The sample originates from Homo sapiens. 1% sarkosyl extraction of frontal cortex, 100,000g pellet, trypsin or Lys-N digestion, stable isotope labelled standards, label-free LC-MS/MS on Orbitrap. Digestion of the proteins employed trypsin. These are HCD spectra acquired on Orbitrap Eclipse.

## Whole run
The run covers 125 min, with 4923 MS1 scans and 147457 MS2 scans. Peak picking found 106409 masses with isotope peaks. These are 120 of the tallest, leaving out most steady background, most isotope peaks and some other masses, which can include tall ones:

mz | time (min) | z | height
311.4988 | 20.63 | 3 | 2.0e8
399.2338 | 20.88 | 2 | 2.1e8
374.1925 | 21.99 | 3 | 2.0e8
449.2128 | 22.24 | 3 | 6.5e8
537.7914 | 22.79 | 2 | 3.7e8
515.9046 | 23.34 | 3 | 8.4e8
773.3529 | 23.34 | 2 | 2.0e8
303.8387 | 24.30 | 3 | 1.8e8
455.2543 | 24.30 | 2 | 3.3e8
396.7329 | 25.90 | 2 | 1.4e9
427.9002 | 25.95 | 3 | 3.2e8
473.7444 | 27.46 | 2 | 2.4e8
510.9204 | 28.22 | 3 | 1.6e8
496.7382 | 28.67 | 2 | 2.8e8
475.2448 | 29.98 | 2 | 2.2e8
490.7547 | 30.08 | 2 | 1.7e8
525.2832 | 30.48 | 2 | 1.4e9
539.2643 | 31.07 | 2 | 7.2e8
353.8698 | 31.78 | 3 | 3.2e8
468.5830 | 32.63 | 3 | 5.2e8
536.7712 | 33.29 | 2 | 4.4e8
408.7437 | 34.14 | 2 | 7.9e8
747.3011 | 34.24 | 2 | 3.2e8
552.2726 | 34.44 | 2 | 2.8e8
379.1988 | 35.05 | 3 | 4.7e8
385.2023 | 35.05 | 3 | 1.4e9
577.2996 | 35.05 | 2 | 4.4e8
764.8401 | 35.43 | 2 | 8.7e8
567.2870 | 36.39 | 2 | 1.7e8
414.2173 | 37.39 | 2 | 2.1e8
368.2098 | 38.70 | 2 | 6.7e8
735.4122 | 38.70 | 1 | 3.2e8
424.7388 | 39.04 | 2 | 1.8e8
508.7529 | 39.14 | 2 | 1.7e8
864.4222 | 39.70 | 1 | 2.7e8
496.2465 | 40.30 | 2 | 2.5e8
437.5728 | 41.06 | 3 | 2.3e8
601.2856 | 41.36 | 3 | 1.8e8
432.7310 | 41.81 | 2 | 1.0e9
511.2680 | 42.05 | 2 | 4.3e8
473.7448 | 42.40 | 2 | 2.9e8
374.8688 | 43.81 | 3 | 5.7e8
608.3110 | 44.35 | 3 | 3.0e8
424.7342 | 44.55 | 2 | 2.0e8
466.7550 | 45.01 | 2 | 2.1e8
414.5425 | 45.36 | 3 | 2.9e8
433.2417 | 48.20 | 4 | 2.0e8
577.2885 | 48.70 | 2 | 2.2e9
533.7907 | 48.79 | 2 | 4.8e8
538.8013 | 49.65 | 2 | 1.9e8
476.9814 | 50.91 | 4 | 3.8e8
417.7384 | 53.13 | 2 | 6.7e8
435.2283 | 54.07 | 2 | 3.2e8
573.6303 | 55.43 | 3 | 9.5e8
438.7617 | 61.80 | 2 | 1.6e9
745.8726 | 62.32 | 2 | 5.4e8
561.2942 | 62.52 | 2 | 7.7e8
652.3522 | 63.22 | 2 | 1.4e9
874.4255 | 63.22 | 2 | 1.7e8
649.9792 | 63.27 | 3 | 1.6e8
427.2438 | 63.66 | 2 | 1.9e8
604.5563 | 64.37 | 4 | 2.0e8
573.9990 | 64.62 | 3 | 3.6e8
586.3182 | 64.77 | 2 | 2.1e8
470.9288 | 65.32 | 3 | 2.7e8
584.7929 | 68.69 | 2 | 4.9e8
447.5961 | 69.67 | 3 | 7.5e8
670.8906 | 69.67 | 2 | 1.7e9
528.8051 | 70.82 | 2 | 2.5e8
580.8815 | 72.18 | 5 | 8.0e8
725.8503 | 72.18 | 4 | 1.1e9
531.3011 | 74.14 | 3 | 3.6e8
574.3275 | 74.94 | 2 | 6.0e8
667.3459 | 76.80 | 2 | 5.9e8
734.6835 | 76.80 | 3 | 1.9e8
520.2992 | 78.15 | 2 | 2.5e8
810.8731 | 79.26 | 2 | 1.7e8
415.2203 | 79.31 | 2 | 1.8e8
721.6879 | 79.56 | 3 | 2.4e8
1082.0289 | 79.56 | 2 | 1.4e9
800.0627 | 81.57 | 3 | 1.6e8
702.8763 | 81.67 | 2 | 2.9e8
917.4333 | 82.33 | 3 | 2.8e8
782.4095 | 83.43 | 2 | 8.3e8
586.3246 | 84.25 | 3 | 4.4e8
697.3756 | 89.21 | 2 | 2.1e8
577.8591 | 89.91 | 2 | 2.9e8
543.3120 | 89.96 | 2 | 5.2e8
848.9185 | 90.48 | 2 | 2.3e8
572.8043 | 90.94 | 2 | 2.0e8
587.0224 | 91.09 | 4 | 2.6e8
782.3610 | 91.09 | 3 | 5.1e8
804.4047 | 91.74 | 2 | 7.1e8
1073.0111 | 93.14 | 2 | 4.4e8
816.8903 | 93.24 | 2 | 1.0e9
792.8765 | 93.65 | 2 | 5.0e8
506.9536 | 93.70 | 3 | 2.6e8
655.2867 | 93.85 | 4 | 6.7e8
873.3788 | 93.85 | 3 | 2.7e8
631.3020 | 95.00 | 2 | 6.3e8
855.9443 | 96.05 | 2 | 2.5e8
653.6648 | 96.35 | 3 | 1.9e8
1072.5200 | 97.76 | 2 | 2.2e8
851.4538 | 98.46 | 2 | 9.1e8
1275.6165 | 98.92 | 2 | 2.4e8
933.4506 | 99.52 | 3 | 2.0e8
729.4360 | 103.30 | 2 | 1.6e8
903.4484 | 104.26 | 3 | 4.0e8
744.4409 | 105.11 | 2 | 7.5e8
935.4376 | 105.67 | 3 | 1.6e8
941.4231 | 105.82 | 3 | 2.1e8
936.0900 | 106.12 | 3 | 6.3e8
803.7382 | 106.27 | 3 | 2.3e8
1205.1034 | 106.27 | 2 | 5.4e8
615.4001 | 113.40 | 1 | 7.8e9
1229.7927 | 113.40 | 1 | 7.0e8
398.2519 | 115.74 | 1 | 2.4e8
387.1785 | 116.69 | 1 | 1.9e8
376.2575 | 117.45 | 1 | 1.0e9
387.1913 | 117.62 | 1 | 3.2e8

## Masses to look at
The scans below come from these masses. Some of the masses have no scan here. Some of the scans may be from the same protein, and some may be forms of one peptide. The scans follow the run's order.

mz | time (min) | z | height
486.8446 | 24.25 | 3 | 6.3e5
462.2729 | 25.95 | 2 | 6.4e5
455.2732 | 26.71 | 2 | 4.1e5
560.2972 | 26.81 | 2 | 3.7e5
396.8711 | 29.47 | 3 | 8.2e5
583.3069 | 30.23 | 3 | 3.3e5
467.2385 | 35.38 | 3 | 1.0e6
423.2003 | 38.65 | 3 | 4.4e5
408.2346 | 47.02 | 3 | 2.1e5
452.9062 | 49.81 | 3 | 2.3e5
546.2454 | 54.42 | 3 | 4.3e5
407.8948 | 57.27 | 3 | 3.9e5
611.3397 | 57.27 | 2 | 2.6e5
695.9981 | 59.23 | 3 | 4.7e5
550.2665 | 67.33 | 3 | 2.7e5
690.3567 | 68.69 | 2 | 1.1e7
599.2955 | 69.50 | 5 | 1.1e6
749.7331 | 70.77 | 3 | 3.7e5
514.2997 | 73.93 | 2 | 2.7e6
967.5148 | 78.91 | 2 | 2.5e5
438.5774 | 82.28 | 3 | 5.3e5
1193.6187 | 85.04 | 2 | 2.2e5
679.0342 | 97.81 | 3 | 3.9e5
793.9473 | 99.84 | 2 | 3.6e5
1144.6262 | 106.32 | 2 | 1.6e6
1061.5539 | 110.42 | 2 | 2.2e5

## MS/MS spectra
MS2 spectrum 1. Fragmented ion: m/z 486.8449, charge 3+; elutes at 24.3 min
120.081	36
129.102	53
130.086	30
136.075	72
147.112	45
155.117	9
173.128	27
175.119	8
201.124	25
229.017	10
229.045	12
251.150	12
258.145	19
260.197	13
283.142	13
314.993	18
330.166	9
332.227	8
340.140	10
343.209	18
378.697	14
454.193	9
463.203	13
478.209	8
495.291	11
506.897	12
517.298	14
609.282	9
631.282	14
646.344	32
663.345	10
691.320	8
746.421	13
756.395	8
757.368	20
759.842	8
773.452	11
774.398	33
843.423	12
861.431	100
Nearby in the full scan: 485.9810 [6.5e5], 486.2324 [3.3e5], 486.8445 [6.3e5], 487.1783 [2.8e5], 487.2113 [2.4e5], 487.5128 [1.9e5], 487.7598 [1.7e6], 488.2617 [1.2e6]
Possible peptides: no reliable match

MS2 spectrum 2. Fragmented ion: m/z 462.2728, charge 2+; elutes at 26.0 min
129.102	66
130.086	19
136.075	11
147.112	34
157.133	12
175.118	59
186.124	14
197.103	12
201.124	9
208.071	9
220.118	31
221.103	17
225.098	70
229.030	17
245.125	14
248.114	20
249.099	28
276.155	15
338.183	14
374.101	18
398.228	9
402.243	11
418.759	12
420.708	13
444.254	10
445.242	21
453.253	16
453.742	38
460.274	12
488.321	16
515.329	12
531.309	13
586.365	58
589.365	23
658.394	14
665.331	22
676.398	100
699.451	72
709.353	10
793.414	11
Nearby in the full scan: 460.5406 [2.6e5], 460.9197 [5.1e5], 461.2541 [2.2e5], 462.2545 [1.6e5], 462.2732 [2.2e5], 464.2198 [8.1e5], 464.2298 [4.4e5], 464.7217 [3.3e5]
Possible peptides: {"SHLAIVQR": "99%"}
Peaks accounted for: 175.118 -> y(1), 197.103 -> a(2), 225.098 -> b(2), 338.183 -> b(3), 402.243 -> y(3), 418.759 -> y(7)++, 515.329 -> y(4), 586.365 -> y(5), 699.451 -> y(6)

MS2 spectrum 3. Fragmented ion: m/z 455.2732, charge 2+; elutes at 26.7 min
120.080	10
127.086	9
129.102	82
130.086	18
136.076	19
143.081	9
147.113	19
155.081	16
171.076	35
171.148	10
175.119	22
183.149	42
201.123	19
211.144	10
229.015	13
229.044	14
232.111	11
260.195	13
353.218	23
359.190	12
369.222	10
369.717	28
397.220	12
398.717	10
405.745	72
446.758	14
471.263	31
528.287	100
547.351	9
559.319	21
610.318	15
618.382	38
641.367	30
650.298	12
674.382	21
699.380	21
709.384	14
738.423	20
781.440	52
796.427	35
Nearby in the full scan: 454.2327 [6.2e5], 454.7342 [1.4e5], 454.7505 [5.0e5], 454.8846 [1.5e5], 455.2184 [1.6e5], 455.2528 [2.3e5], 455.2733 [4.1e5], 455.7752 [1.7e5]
Possible peptides: {"KYASSLLK": "99%"}
Peaks accounted for: 129.102 -> y(1)-H2O, 130.086 -> y(1)-NH3, 136.076 -> imm. Y, 147.113 -> y(1), 260.195 -> y(2), 446.758 -> precursor-NH3++, 547.351 -> y(5), 618.382 -> y(6), 781.440 -> y(7)

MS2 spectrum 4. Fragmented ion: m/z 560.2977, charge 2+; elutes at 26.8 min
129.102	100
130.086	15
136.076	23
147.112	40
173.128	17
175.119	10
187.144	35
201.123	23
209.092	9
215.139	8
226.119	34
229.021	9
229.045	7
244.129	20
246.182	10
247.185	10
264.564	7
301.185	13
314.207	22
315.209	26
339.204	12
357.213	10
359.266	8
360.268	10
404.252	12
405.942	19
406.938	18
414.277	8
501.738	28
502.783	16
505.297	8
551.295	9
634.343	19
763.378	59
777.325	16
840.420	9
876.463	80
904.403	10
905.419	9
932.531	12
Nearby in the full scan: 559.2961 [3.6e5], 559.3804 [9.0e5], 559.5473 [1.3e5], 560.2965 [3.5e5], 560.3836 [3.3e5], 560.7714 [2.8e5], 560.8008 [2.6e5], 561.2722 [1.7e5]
Possible peptides: {"DKLEETSGLK": "99%"}
Peaks accounted for: 129.102 -> y(1)-H2O, 130.086 -> y(1)-NH3, 147.112 -> y(1), 226.119 -> b(2)-H2O, 244.129 -> b(2), 339.204 -> b(3)-H2O, 357.213 -> b(3), 404.252 -> y(4), 502.783 -> y(9)++, 505.297 -> y(5), 551.295 -> precursor-H2O++, 634.343 -> y(6), 763.378 -> y(7), 876.463 -> y(8)

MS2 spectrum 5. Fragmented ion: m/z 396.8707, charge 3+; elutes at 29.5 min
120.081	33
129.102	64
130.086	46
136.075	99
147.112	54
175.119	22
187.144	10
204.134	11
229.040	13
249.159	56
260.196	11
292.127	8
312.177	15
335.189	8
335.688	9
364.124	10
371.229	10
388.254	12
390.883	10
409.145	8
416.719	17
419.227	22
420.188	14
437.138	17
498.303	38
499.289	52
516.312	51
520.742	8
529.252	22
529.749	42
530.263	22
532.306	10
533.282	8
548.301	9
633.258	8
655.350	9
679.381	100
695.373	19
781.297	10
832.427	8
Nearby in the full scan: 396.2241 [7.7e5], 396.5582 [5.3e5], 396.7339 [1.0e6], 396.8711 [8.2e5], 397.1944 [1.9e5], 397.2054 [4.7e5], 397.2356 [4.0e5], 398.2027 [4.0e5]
Possible peptides: {"IQDHFNSSIK": "99%"}
Peaks accounted for: 120.081 -> imm. F, 129.102 -> y(1)-H2O, 130.086 -> y(1)-NH3, 147.112 -> y(1), 260.196 -> y(2), 416.719 -> y(7)++, 529.252 -> y(9)-H2O++, 529.749 -> y(9)-NH3++, 548.301 -> y(5), 695.373 -> y(6), 832.427 -> y(7)

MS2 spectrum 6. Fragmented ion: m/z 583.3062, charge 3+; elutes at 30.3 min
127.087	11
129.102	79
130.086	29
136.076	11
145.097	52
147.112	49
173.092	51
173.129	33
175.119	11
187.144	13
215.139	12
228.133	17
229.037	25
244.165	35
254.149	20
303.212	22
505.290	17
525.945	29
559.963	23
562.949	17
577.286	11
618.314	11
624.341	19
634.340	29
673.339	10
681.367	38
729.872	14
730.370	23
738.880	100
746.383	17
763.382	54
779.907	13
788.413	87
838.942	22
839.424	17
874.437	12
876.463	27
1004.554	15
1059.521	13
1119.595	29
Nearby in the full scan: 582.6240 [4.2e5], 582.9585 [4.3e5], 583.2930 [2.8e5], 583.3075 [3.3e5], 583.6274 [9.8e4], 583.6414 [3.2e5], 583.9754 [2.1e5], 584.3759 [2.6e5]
Compared with scan 4, the neutral mass is about 628.32 Da heavier. The peaks in common include that scan's y(1), y(5), y(6), y(7) and y(8).
Possible peptides: {"ATVDNKDKLEETSGLK": "99%"}
Peaks accounted for: 129.102 -> y(1)-H2O, 130.086 -> y(1)-NH3, 145.097 -> a(2), 147.112 -> y(1), 173.092 -> b(2), 244.165 -> a(3), 254.149 -> b(3)-H2O, 505.290 -> y(5), 525.945 -> y(14)+++, 624.341 -> y(11)++, 634.340 -> y(6), 681.367 -> y(12)++, 729.872 -> y(13)-H2O++, 730.370 -> y(13)-NH3++, 738.880 -> y(13)++, 763.382 -> y(7), 779.907 -> y(14)-NH3++, 788.413 -> y(14)++, 838.942 -> y(15)++, 876.463 -> y(8), 1004.554 -> y(9), 1119.595 -> y(10)

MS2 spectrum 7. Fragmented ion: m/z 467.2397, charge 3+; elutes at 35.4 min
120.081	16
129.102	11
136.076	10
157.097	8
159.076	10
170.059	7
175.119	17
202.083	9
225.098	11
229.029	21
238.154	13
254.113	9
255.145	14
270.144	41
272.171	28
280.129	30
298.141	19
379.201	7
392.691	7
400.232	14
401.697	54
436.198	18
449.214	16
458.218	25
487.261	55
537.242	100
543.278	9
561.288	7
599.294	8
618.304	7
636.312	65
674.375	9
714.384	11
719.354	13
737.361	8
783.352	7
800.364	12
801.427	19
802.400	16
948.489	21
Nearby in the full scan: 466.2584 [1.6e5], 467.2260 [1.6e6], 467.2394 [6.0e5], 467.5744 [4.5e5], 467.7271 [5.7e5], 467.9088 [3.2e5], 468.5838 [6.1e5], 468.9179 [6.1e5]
Possible peptides: {"LNSHFSNLSQPR": "99%"}
Peaks accounted for: 120.081 -> imm. F, 175.119 -> y(1), 255.145 -> y(2)-NH3, 272.171 -> y(2), 298.141 -> b(3)-NH3, 400.232 -> y(3), 487.261 -> y(4), 543.278 -> y(9)++, 599.294 -> b(5), 714.384 -> y(6), 783.352 -> b(7)-NH3, 800.364 -> b(7), 801.427 -> y(7), 948.489 -> y(8)

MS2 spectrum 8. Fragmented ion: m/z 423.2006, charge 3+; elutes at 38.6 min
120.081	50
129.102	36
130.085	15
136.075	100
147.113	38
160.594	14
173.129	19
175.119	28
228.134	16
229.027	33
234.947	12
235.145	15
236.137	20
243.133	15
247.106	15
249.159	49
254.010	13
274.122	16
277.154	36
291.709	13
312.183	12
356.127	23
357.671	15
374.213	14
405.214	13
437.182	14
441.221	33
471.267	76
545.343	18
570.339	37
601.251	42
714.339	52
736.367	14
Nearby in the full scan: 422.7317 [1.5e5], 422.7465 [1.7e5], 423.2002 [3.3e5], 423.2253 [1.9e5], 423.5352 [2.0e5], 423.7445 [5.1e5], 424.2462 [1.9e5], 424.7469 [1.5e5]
Possible peptides: {"QYYVLC[Carbamidomethyl]EHR": "95%"}
Peaks accounted for: 136.075 -> imm. Y, 175.119 -> y(1), 274.122 -> b(2)-H2O, 312.183 -> y(2), 357.671 -> y(5)++, 437.182 -> b(3)-H2O, 441.221 -> y(3), 601.251 -> y(4), 714.339 -> y(5)

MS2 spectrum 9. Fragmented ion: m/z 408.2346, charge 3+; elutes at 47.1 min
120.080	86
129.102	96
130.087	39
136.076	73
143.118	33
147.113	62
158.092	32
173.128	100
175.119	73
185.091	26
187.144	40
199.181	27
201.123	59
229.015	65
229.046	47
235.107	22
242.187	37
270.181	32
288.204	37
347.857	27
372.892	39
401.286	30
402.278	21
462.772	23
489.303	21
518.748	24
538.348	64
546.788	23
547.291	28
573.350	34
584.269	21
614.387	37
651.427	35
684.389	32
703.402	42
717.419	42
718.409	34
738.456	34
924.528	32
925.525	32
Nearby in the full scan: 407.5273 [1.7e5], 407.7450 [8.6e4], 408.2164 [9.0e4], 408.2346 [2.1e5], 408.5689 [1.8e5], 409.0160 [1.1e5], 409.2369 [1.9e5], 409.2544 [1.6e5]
Possible peptides: {"INAGESIHIIR": "99%"}
Peaks accounted for: 158.092 -> y(1)-NH3, 175.119 -> y(1), 288.204 -> y(2), 401.286 -> y(3), 462.772 -> y(8)++, 538.348 -> y(4), 546.788 -> y(10)-NH3++, 547.291 -> y(10)-NH3++ iso1, 651.427 -> y(5), 738.456 -> y(6), 924.528 -> y(8), 925.525 -> y(8) iso1

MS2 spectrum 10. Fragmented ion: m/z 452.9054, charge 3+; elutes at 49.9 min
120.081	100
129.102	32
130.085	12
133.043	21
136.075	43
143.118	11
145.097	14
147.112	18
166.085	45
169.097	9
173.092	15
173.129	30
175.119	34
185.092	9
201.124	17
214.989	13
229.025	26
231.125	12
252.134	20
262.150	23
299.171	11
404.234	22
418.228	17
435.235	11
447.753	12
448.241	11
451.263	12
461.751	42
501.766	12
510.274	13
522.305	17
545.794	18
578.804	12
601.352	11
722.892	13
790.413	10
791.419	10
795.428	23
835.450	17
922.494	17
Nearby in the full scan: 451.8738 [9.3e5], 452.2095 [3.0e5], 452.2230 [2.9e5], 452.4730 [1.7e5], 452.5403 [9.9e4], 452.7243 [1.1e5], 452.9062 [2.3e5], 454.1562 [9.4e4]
Possible peptides: {"VTHPDEARYLR": "80%"}
Peaks accounted for: 136.075 -> imm. Y, 173.129 -> a(2), 175.119 -> y(1), 201.124 -> b(2), 404.234 -> y(6)++, 435.235 -> b(4), 451.263 -> y(3), 510.274 -> y(8)++, 578.804 -> y(9)++, 790.413 -> y(6)-NH3

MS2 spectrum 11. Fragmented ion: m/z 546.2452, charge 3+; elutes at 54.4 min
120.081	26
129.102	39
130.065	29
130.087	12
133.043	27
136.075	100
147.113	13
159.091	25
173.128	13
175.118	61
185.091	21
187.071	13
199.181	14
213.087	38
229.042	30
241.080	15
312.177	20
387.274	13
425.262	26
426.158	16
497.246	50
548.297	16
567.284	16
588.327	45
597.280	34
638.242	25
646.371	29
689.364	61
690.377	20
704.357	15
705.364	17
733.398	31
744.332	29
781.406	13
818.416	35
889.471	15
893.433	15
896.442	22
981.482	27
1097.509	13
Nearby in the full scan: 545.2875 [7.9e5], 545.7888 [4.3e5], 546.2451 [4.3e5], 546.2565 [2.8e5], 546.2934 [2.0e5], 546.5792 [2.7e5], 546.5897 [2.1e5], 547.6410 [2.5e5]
Possible peptides: {"QGEEPDYETYLHR": "99%"}
Peaks accounted for: 136.075 -> imm. Y, 175.118 -> y(1), 185.091 -> PD-CO internal, 187.071 -> GE internal, 213.087 -> PD internal, 312.177 -> y(2), 425.262 -> y(3), 426.158 -> b(4)-H2O, 588.327 -> y(4), 597.280 -> y(9)++, 638.242 -> b(6)-H2O, 689.364 -> y(5), 818.416 -> y(6), 981.482 -> y(7)

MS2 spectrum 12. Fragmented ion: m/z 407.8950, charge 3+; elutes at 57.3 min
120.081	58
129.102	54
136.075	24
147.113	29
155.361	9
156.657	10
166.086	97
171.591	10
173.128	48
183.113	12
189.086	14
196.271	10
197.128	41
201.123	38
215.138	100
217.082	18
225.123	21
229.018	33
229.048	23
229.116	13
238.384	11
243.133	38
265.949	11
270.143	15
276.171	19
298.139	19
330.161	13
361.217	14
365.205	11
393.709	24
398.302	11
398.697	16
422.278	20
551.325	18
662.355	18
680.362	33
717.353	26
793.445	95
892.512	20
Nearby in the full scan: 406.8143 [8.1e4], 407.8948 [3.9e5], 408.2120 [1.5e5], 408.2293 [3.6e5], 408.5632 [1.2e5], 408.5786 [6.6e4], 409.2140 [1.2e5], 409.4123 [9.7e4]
Possible peptides: {"LDTVLEEFKK": "99%"}
Peaks accounted for: 120.081 -> imm. F, 129.102 -> y(1)-H2O, 147.113 -> y(1), 201.123 -> a(2), 229.116 -> b(2), 330.161 -> b(3), 422.278 -> y(3), 551.325 -> y(4), 662.355 -> y(5)-H2O, 680.362 -> y(5), 793.445 -> y(6), 892.512 -> y(7)

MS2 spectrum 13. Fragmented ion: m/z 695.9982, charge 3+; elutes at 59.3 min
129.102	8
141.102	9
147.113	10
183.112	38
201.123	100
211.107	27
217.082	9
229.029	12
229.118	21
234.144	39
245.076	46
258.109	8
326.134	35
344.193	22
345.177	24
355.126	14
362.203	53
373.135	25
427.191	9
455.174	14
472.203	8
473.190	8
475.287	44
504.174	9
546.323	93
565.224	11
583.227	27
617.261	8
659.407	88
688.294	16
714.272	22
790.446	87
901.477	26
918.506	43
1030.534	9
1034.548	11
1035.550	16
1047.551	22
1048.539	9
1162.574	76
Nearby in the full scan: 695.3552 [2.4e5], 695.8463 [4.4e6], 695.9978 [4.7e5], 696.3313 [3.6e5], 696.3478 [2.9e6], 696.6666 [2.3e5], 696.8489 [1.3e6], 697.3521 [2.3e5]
Possible peptides: {"APTLAELDSSESEEETLHK": "60%"}
Peaks accounted for: 129.102 -> y(1)-H2O, 141.102 -> a(2), 147.113 -> y(1)

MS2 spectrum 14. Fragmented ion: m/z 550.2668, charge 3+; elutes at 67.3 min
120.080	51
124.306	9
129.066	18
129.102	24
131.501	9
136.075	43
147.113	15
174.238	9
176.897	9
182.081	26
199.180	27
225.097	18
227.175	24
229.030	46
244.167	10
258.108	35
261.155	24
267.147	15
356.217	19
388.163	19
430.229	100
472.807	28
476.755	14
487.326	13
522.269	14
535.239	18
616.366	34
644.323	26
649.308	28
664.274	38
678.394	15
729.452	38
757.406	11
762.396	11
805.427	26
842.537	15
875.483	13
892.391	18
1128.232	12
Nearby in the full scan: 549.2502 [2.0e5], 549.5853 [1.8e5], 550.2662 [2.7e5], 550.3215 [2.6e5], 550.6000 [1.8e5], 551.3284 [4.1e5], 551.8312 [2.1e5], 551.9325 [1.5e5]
Possible peptides: {"SHYFEVEIVDPGEK": "99%"}
Peaks accounted for: 120.080 -> imm. F, 129.102 -> y(1)-H2O, 136.075 -> imm. Y, 147.113 -> y(1), 225.097 -> b(2), 388.163 -> b(3), 430.229 -> y(4), 535.239 -> b(4), 644.323 -> y(6), 664.274 -> b(5), 757.406 -> y(7), 892.391 -> b(7)

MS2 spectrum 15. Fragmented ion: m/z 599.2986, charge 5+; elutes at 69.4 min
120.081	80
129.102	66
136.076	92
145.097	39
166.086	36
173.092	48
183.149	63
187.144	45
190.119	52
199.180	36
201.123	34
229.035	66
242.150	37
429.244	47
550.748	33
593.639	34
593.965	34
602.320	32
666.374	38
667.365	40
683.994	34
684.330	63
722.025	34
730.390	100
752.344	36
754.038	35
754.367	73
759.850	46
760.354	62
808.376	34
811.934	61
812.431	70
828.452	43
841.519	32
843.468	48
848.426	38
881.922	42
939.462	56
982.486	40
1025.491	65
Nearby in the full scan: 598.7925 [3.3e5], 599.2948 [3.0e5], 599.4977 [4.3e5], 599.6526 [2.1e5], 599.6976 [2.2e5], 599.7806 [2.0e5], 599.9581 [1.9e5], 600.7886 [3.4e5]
Possible peptides: {"IIC[Carbamidomethyl]SASTPISSLFLHQHHDSELEQSR": "60%"}
Peaks accounted for: 120.081 -> imm. F, 199.180 -> a(2), 550.748 -> y(9)++, 683.994 -> y(17)+++, 684.330 -> y(17)+++ iso1, 754.038 -> y(19)+++, 754.367 -> y(19)+++ iso1, 808.376 -> y(13)++, 848.426 -> y(7), 881.922 -> y(14)++, 1025.491 -> y(17)++

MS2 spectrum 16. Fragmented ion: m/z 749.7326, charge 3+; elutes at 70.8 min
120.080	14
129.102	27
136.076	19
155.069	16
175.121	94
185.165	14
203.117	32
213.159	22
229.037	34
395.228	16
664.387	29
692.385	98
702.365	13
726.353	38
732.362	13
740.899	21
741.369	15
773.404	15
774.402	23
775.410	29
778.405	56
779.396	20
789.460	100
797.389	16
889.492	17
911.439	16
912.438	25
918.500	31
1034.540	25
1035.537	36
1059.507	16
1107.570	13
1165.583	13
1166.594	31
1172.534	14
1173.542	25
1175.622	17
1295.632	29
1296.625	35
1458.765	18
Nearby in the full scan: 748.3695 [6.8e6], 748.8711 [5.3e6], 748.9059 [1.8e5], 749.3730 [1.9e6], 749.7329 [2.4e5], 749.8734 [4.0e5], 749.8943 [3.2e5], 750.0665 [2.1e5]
Possible peptides: {"AAQRPPAPPGEGSLEPQYLLR": "90%"}
Peaks accounted for: 136.076 -> imm. Y, 175.121 -> y(1), 395.228 -> b(8)++, 664.387 -> a(7), 692.385 -> b(7), 778.405 -> b(16)++, 789.460 -> y(6), 918.500 -> y(7), 1175.622 -> y(10), 1458.765 -> y(13)

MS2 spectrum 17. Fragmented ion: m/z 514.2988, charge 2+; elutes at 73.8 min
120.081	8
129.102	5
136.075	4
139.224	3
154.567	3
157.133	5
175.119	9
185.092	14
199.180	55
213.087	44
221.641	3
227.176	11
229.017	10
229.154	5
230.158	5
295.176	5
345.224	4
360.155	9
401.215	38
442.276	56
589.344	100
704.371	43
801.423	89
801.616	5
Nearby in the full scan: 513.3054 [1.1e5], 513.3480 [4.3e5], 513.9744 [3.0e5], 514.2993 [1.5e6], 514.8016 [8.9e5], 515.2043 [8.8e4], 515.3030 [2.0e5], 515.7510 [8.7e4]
Possible peptides: {"LIPDFPVAR": "99%"}
Peaks accounted for: 120.081 -> imm. F, 175.119 -> y(1), 185.092 -> PD-CO internal, 199.180 -> a(2), 213.087 -> PD internal, 221.641 -> y(4)++, 227.176 -> b(2), 295.176 -> y(5)++, 345.224 -> y(3), 360.155 -> PDF internal, 401.215 -> y(7)++, 442.276 -> y(4), 589.344 -> y(5), 704.371 -> y(6), 801.423 -> y(7)

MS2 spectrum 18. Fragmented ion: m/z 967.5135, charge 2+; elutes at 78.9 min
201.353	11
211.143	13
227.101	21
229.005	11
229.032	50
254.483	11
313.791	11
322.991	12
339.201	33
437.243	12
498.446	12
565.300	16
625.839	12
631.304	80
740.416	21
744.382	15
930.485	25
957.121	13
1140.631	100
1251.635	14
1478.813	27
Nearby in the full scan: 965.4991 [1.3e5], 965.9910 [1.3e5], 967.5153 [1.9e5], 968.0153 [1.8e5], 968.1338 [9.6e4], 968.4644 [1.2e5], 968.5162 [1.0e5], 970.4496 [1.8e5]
Possible peptides: {"SAAPEPIQPISVIPGSGGEK": "90%"}
Peaks accounted for: 211.143 -> PI internal, 227.101 -> PE internal, 339.201 -> PIQ internal, 625.839 -> y(13)-H2O++, 631.304 -> y(7), 744.382 -> y(8), 930.485 -> y(10), 1140.631 -> y(12), 1251.635 -> y(13)-NH3, 1478.813 -> y(15)

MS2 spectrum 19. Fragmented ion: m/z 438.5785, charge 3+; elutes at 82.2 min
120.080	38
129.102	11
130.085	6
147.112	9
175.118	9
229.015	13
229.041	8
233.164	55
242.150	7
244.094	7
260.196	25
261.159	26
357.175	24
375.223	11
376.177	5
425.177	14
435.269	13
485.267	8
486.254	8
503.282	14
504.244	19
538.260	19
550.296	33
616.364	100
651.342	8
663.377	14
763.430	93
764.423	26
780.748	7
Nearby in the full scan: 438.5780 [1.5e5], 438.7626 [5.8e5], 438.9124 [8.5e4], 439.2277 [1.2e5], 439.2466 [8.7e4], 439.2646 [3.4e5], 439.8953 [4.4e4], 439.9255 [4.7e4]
Possible peptides: {"SAHEIILDFIR": "99%"}
Peaks accounted for: 120.080 -> imm. F, 175.118 -> y(1), 425.177 -> b(4), 435.269 -> y(3), 538.260 -> b(5), 550.296 -> y(4), 651.342 -> b(6), 663.377 -> y(5), 764.423 -> b(7)

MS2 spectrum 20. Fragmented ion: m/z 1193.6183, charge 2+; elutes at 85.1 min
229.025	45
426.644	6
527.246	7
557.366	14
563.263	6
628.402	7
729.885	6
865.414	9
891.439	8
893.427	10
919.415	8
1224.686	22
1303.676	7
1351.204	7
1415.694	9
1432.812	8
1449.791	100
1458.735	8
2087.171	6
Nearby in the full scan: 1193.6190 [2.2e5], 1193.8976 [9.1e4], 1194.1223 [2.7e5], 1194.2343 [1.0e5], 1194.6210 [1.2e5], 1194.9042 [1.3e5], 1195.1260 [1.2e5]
Possible peptides: {"TSSSSLTSSVPGAPQLEEAPLTVK": "60%"}
Peaks accounted for: 557.366 -> y(5), 563.263 -> b(6), 628.402 -> y(6), 1224.686 -> y(11), 1449.791 -> y(14)

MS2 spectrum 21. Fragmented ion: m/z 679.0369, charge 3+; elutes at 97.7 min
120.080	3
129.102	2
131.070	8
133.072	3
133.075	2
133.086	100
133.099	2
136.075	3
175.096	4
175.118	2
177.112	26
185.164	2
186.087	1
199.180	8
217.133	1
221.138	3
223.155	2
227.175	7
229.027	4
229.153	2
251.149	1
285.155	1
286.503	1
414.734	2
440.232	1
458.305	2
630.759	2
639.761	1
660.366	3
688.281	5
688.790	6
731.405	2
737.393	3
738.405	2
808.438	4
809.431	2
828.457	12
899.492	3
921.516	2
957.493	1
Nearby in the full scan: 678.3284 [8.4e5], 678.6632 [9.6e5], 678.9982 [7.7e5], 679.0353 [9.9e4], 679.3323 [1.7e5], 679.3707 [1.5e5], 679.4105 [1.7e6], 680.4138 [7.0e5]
Possible peptides: {"HLPFLEALSQAPASDVLAR": "99%"}
Peaks accounted for: 120.080 -> imm. F, 175.118 -> y(1), 223.155 -> a(2), 251.149 -> b(2), 414.734 -> y(8)++, 458.305 -> y(4), 660.366 -> y(6), 731.405 -> y(7), 737.393 -> b(6), 808.438 -> b(7), 828.457 -> y(8), 899.492 -> y(9), 921.516 -> b(8)

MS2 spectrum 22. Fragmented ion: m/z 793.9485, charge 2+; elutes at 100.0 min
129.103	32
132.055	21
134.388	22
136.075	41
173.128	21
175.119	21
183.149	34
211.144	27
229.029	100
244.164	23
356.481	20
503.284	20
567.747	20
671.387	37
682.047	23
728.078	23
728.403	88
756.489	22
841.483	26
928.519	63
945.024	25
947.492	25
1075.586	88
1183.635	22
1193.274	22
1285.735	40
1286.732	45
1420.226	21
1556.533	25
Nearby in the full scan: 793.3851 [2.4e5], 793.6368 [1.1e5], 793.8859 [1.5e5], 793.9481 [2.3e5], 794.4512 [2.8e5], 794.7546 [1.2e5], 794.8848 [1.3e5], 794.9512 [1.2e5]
Possible peptides: {"STLPIFSLGPSALQR": "99%"}
Peaks accounted for: 175.119 -> y(1), 671.387 -> y(6), 728.403 -> y(7), 841.483 -> y(8), 928.519 -> y(9), 1075.586 -> y(10), 1285.735 -> y(12), 1286.732 -> y(12) iso1

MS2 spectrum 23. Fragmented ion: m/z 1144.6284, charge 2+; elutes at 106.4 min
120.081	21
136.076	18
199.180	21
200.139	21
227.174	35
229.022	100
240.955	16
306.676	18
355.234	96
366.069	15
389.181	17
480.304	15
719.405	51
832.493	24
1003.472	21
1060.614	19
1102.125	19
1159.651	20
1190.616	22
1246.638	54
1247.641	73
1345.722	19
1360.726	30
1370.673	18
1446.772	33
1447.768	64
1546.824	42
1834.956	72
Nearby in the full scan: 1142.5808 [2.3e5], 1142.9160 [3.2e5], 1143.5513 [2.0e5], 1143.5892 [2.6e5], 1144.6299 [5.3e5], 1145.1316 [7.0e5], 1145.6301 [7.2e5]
Possible peptides: {"LLQVPSSAFADVEVLGPAVTFK": "90%"}
Peaks accounted for: 120.081 -> imm. F, 199.180 -> a(2), 227.174 -> b(2), 355.234 -> b(3), 719.405 -> y(7), 832.493 -> y(8), 1060.614 -> y(10), 1159.651 -> y(11), 1345.722 -> y(13), 1546.824 -> y(15)-NH3, 1834.956 -> y(18)

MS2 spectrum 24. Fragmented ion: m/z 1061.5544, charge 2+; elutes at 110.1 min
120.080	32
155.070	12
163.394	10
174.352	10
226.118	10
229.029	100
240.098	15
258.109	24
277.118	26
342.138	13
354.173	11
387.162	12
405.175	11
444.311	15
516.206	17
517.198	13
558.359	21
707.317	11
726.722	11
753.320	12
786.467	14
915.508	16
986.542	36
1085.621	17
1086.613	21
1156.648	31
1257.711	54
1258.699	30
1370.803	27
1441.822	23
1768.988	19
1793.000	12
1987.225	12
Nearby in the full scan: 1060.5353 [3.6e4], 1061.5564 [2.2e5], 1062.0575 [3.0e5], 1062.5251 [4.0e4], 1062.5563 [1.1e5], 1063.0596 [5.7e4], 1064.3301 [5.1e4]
Possible peptides: {"EQFEFALTAVAEEVNAILK": "99%"}
Peaks accounted for: 120.080 -> imm. F, 240.098 -> b(2)-H2O, 258.109 -> b(2), 277.118 -> FE internal, 387.162 -> b(3)-H2O, 405.175 -> b(3), 444.311 -> y(4), 516.206 -> b(4)-H2O, 517.198 -> b(4)-NH3, 558.359 -> y(5), 786.467 -> y(7), 915.508 -> y(8), 986.542 -> y(9), 1085.621 -> y(10), 1156.648 -> y(11), 1257.711 -> y(12), 1370.803 -> y(13), 1441.822 -> y(14)

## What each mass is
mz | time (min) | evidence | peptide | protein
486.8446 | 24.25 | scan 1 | not assigned | -
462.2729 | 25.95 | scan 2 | SHLAIVQR | CNNM1 (or a close relative)
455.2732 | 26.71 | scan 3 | KYASSLLK | DVL1 (or a close relative)
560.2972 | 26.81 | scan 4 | DKLEETSGLK | PTPRN2
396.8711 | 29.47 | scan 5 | IQDHFNSSIK | DDX25
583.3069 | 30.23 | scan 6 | ATVDNKDKLEETSGLK | PTPRN2
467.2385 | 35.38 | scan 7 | LNSHFSNLSQPR | DDX25
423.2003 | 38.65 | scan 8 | QYYVLC[Carbamidomethyl]EHR | DDX25
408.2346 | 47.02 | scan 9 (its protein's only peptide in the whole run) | INAGESIHIIR | RAD54L2 (rests on one peptide)
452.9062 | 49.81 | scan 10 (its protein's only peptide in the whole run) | VTHPDEARYLR (uncertain) | FIG4, if the peptide is right (rests on one peptide)
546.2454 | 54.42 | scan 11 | QGEEPDYETYLHR | DDX25
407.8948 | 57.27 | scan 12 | LDTVLEEFKK | CNNM1
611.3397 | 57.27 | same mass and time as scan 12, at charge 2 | LDTVLEEFKK | CNNM1
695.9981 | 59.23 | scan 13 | APTLAELDSSESEEETLHK (uncertain) | SPIRE1, if the peptide is right
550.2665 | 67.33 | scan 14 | SHYFEVEIVDPGEK | SPRYD3
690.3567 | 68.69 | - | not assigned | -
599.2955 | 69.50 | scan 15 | IIC[Carbamidomethyl]SASTPISSLFLHQHHDSELEQSR (uncertain) | AFG1L, if the peptide is right
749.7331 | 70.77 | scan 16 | AAQRPPAPPGEGSLEPQYLLR | PTPRN2
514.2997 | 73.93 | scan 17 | LIPDFPVAR | WRNIP1
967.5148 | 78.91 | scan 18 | SAAPEPIQPISVIPGSGGEK | TAB3
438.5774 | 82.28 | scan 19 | SAHEIILDFIR | SPIRE1
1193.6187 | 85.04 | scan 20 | TSSSSLTSSVPGAPQLEEAPLTVK (uncertain) | DVL1, if the peptide is right
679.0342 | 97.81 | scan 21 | HLPFLEALSQAPASDVLAR | PTPRN2
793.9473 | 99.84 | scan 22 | STLPIFSLGPSALQR | SPIRE1
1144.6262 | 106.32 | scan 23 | LLQVPSSAFADVEVLGPAVTFK | PTPRN2
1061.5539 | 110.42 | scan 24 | EQFEFALTAVAEEVNAILK | PTPRN2

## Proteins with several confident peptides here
- Scans 2 and 12: 2 peptides of Metal transporter CNNM1 (CNNM1, Q9NRU3). These scans cover residues 515-524 and 527-534 of its 951 residues. 1 of the peptides could also come from a close relative.
- Scans 4, 6, 16, 21, 23 and 24: 6 peptides of Receptor-type tyrosine-protein phosphatase N2 (PTPRN2, Q92932). These scans cover residues 154-172, 250-270, 536-557, 573-588 and 993-1011 of its 1015 residues.
- Scans 5, 7, 8 and 11: 4 peptides of ATP-dependent RNA helicase DDX25 (DDX25, Q9UHL0). These scans cover residues 18-29, 314-322, 419-431 and 459-468 of its 483 residues.
- Scans 19 and 22: 2 peptides of Protein spire homolog 1 (SPIRE1, Q08AE8). These scans cover residues 336-346 and 634-648 of its 756 residues. Scan 13 may belong here too.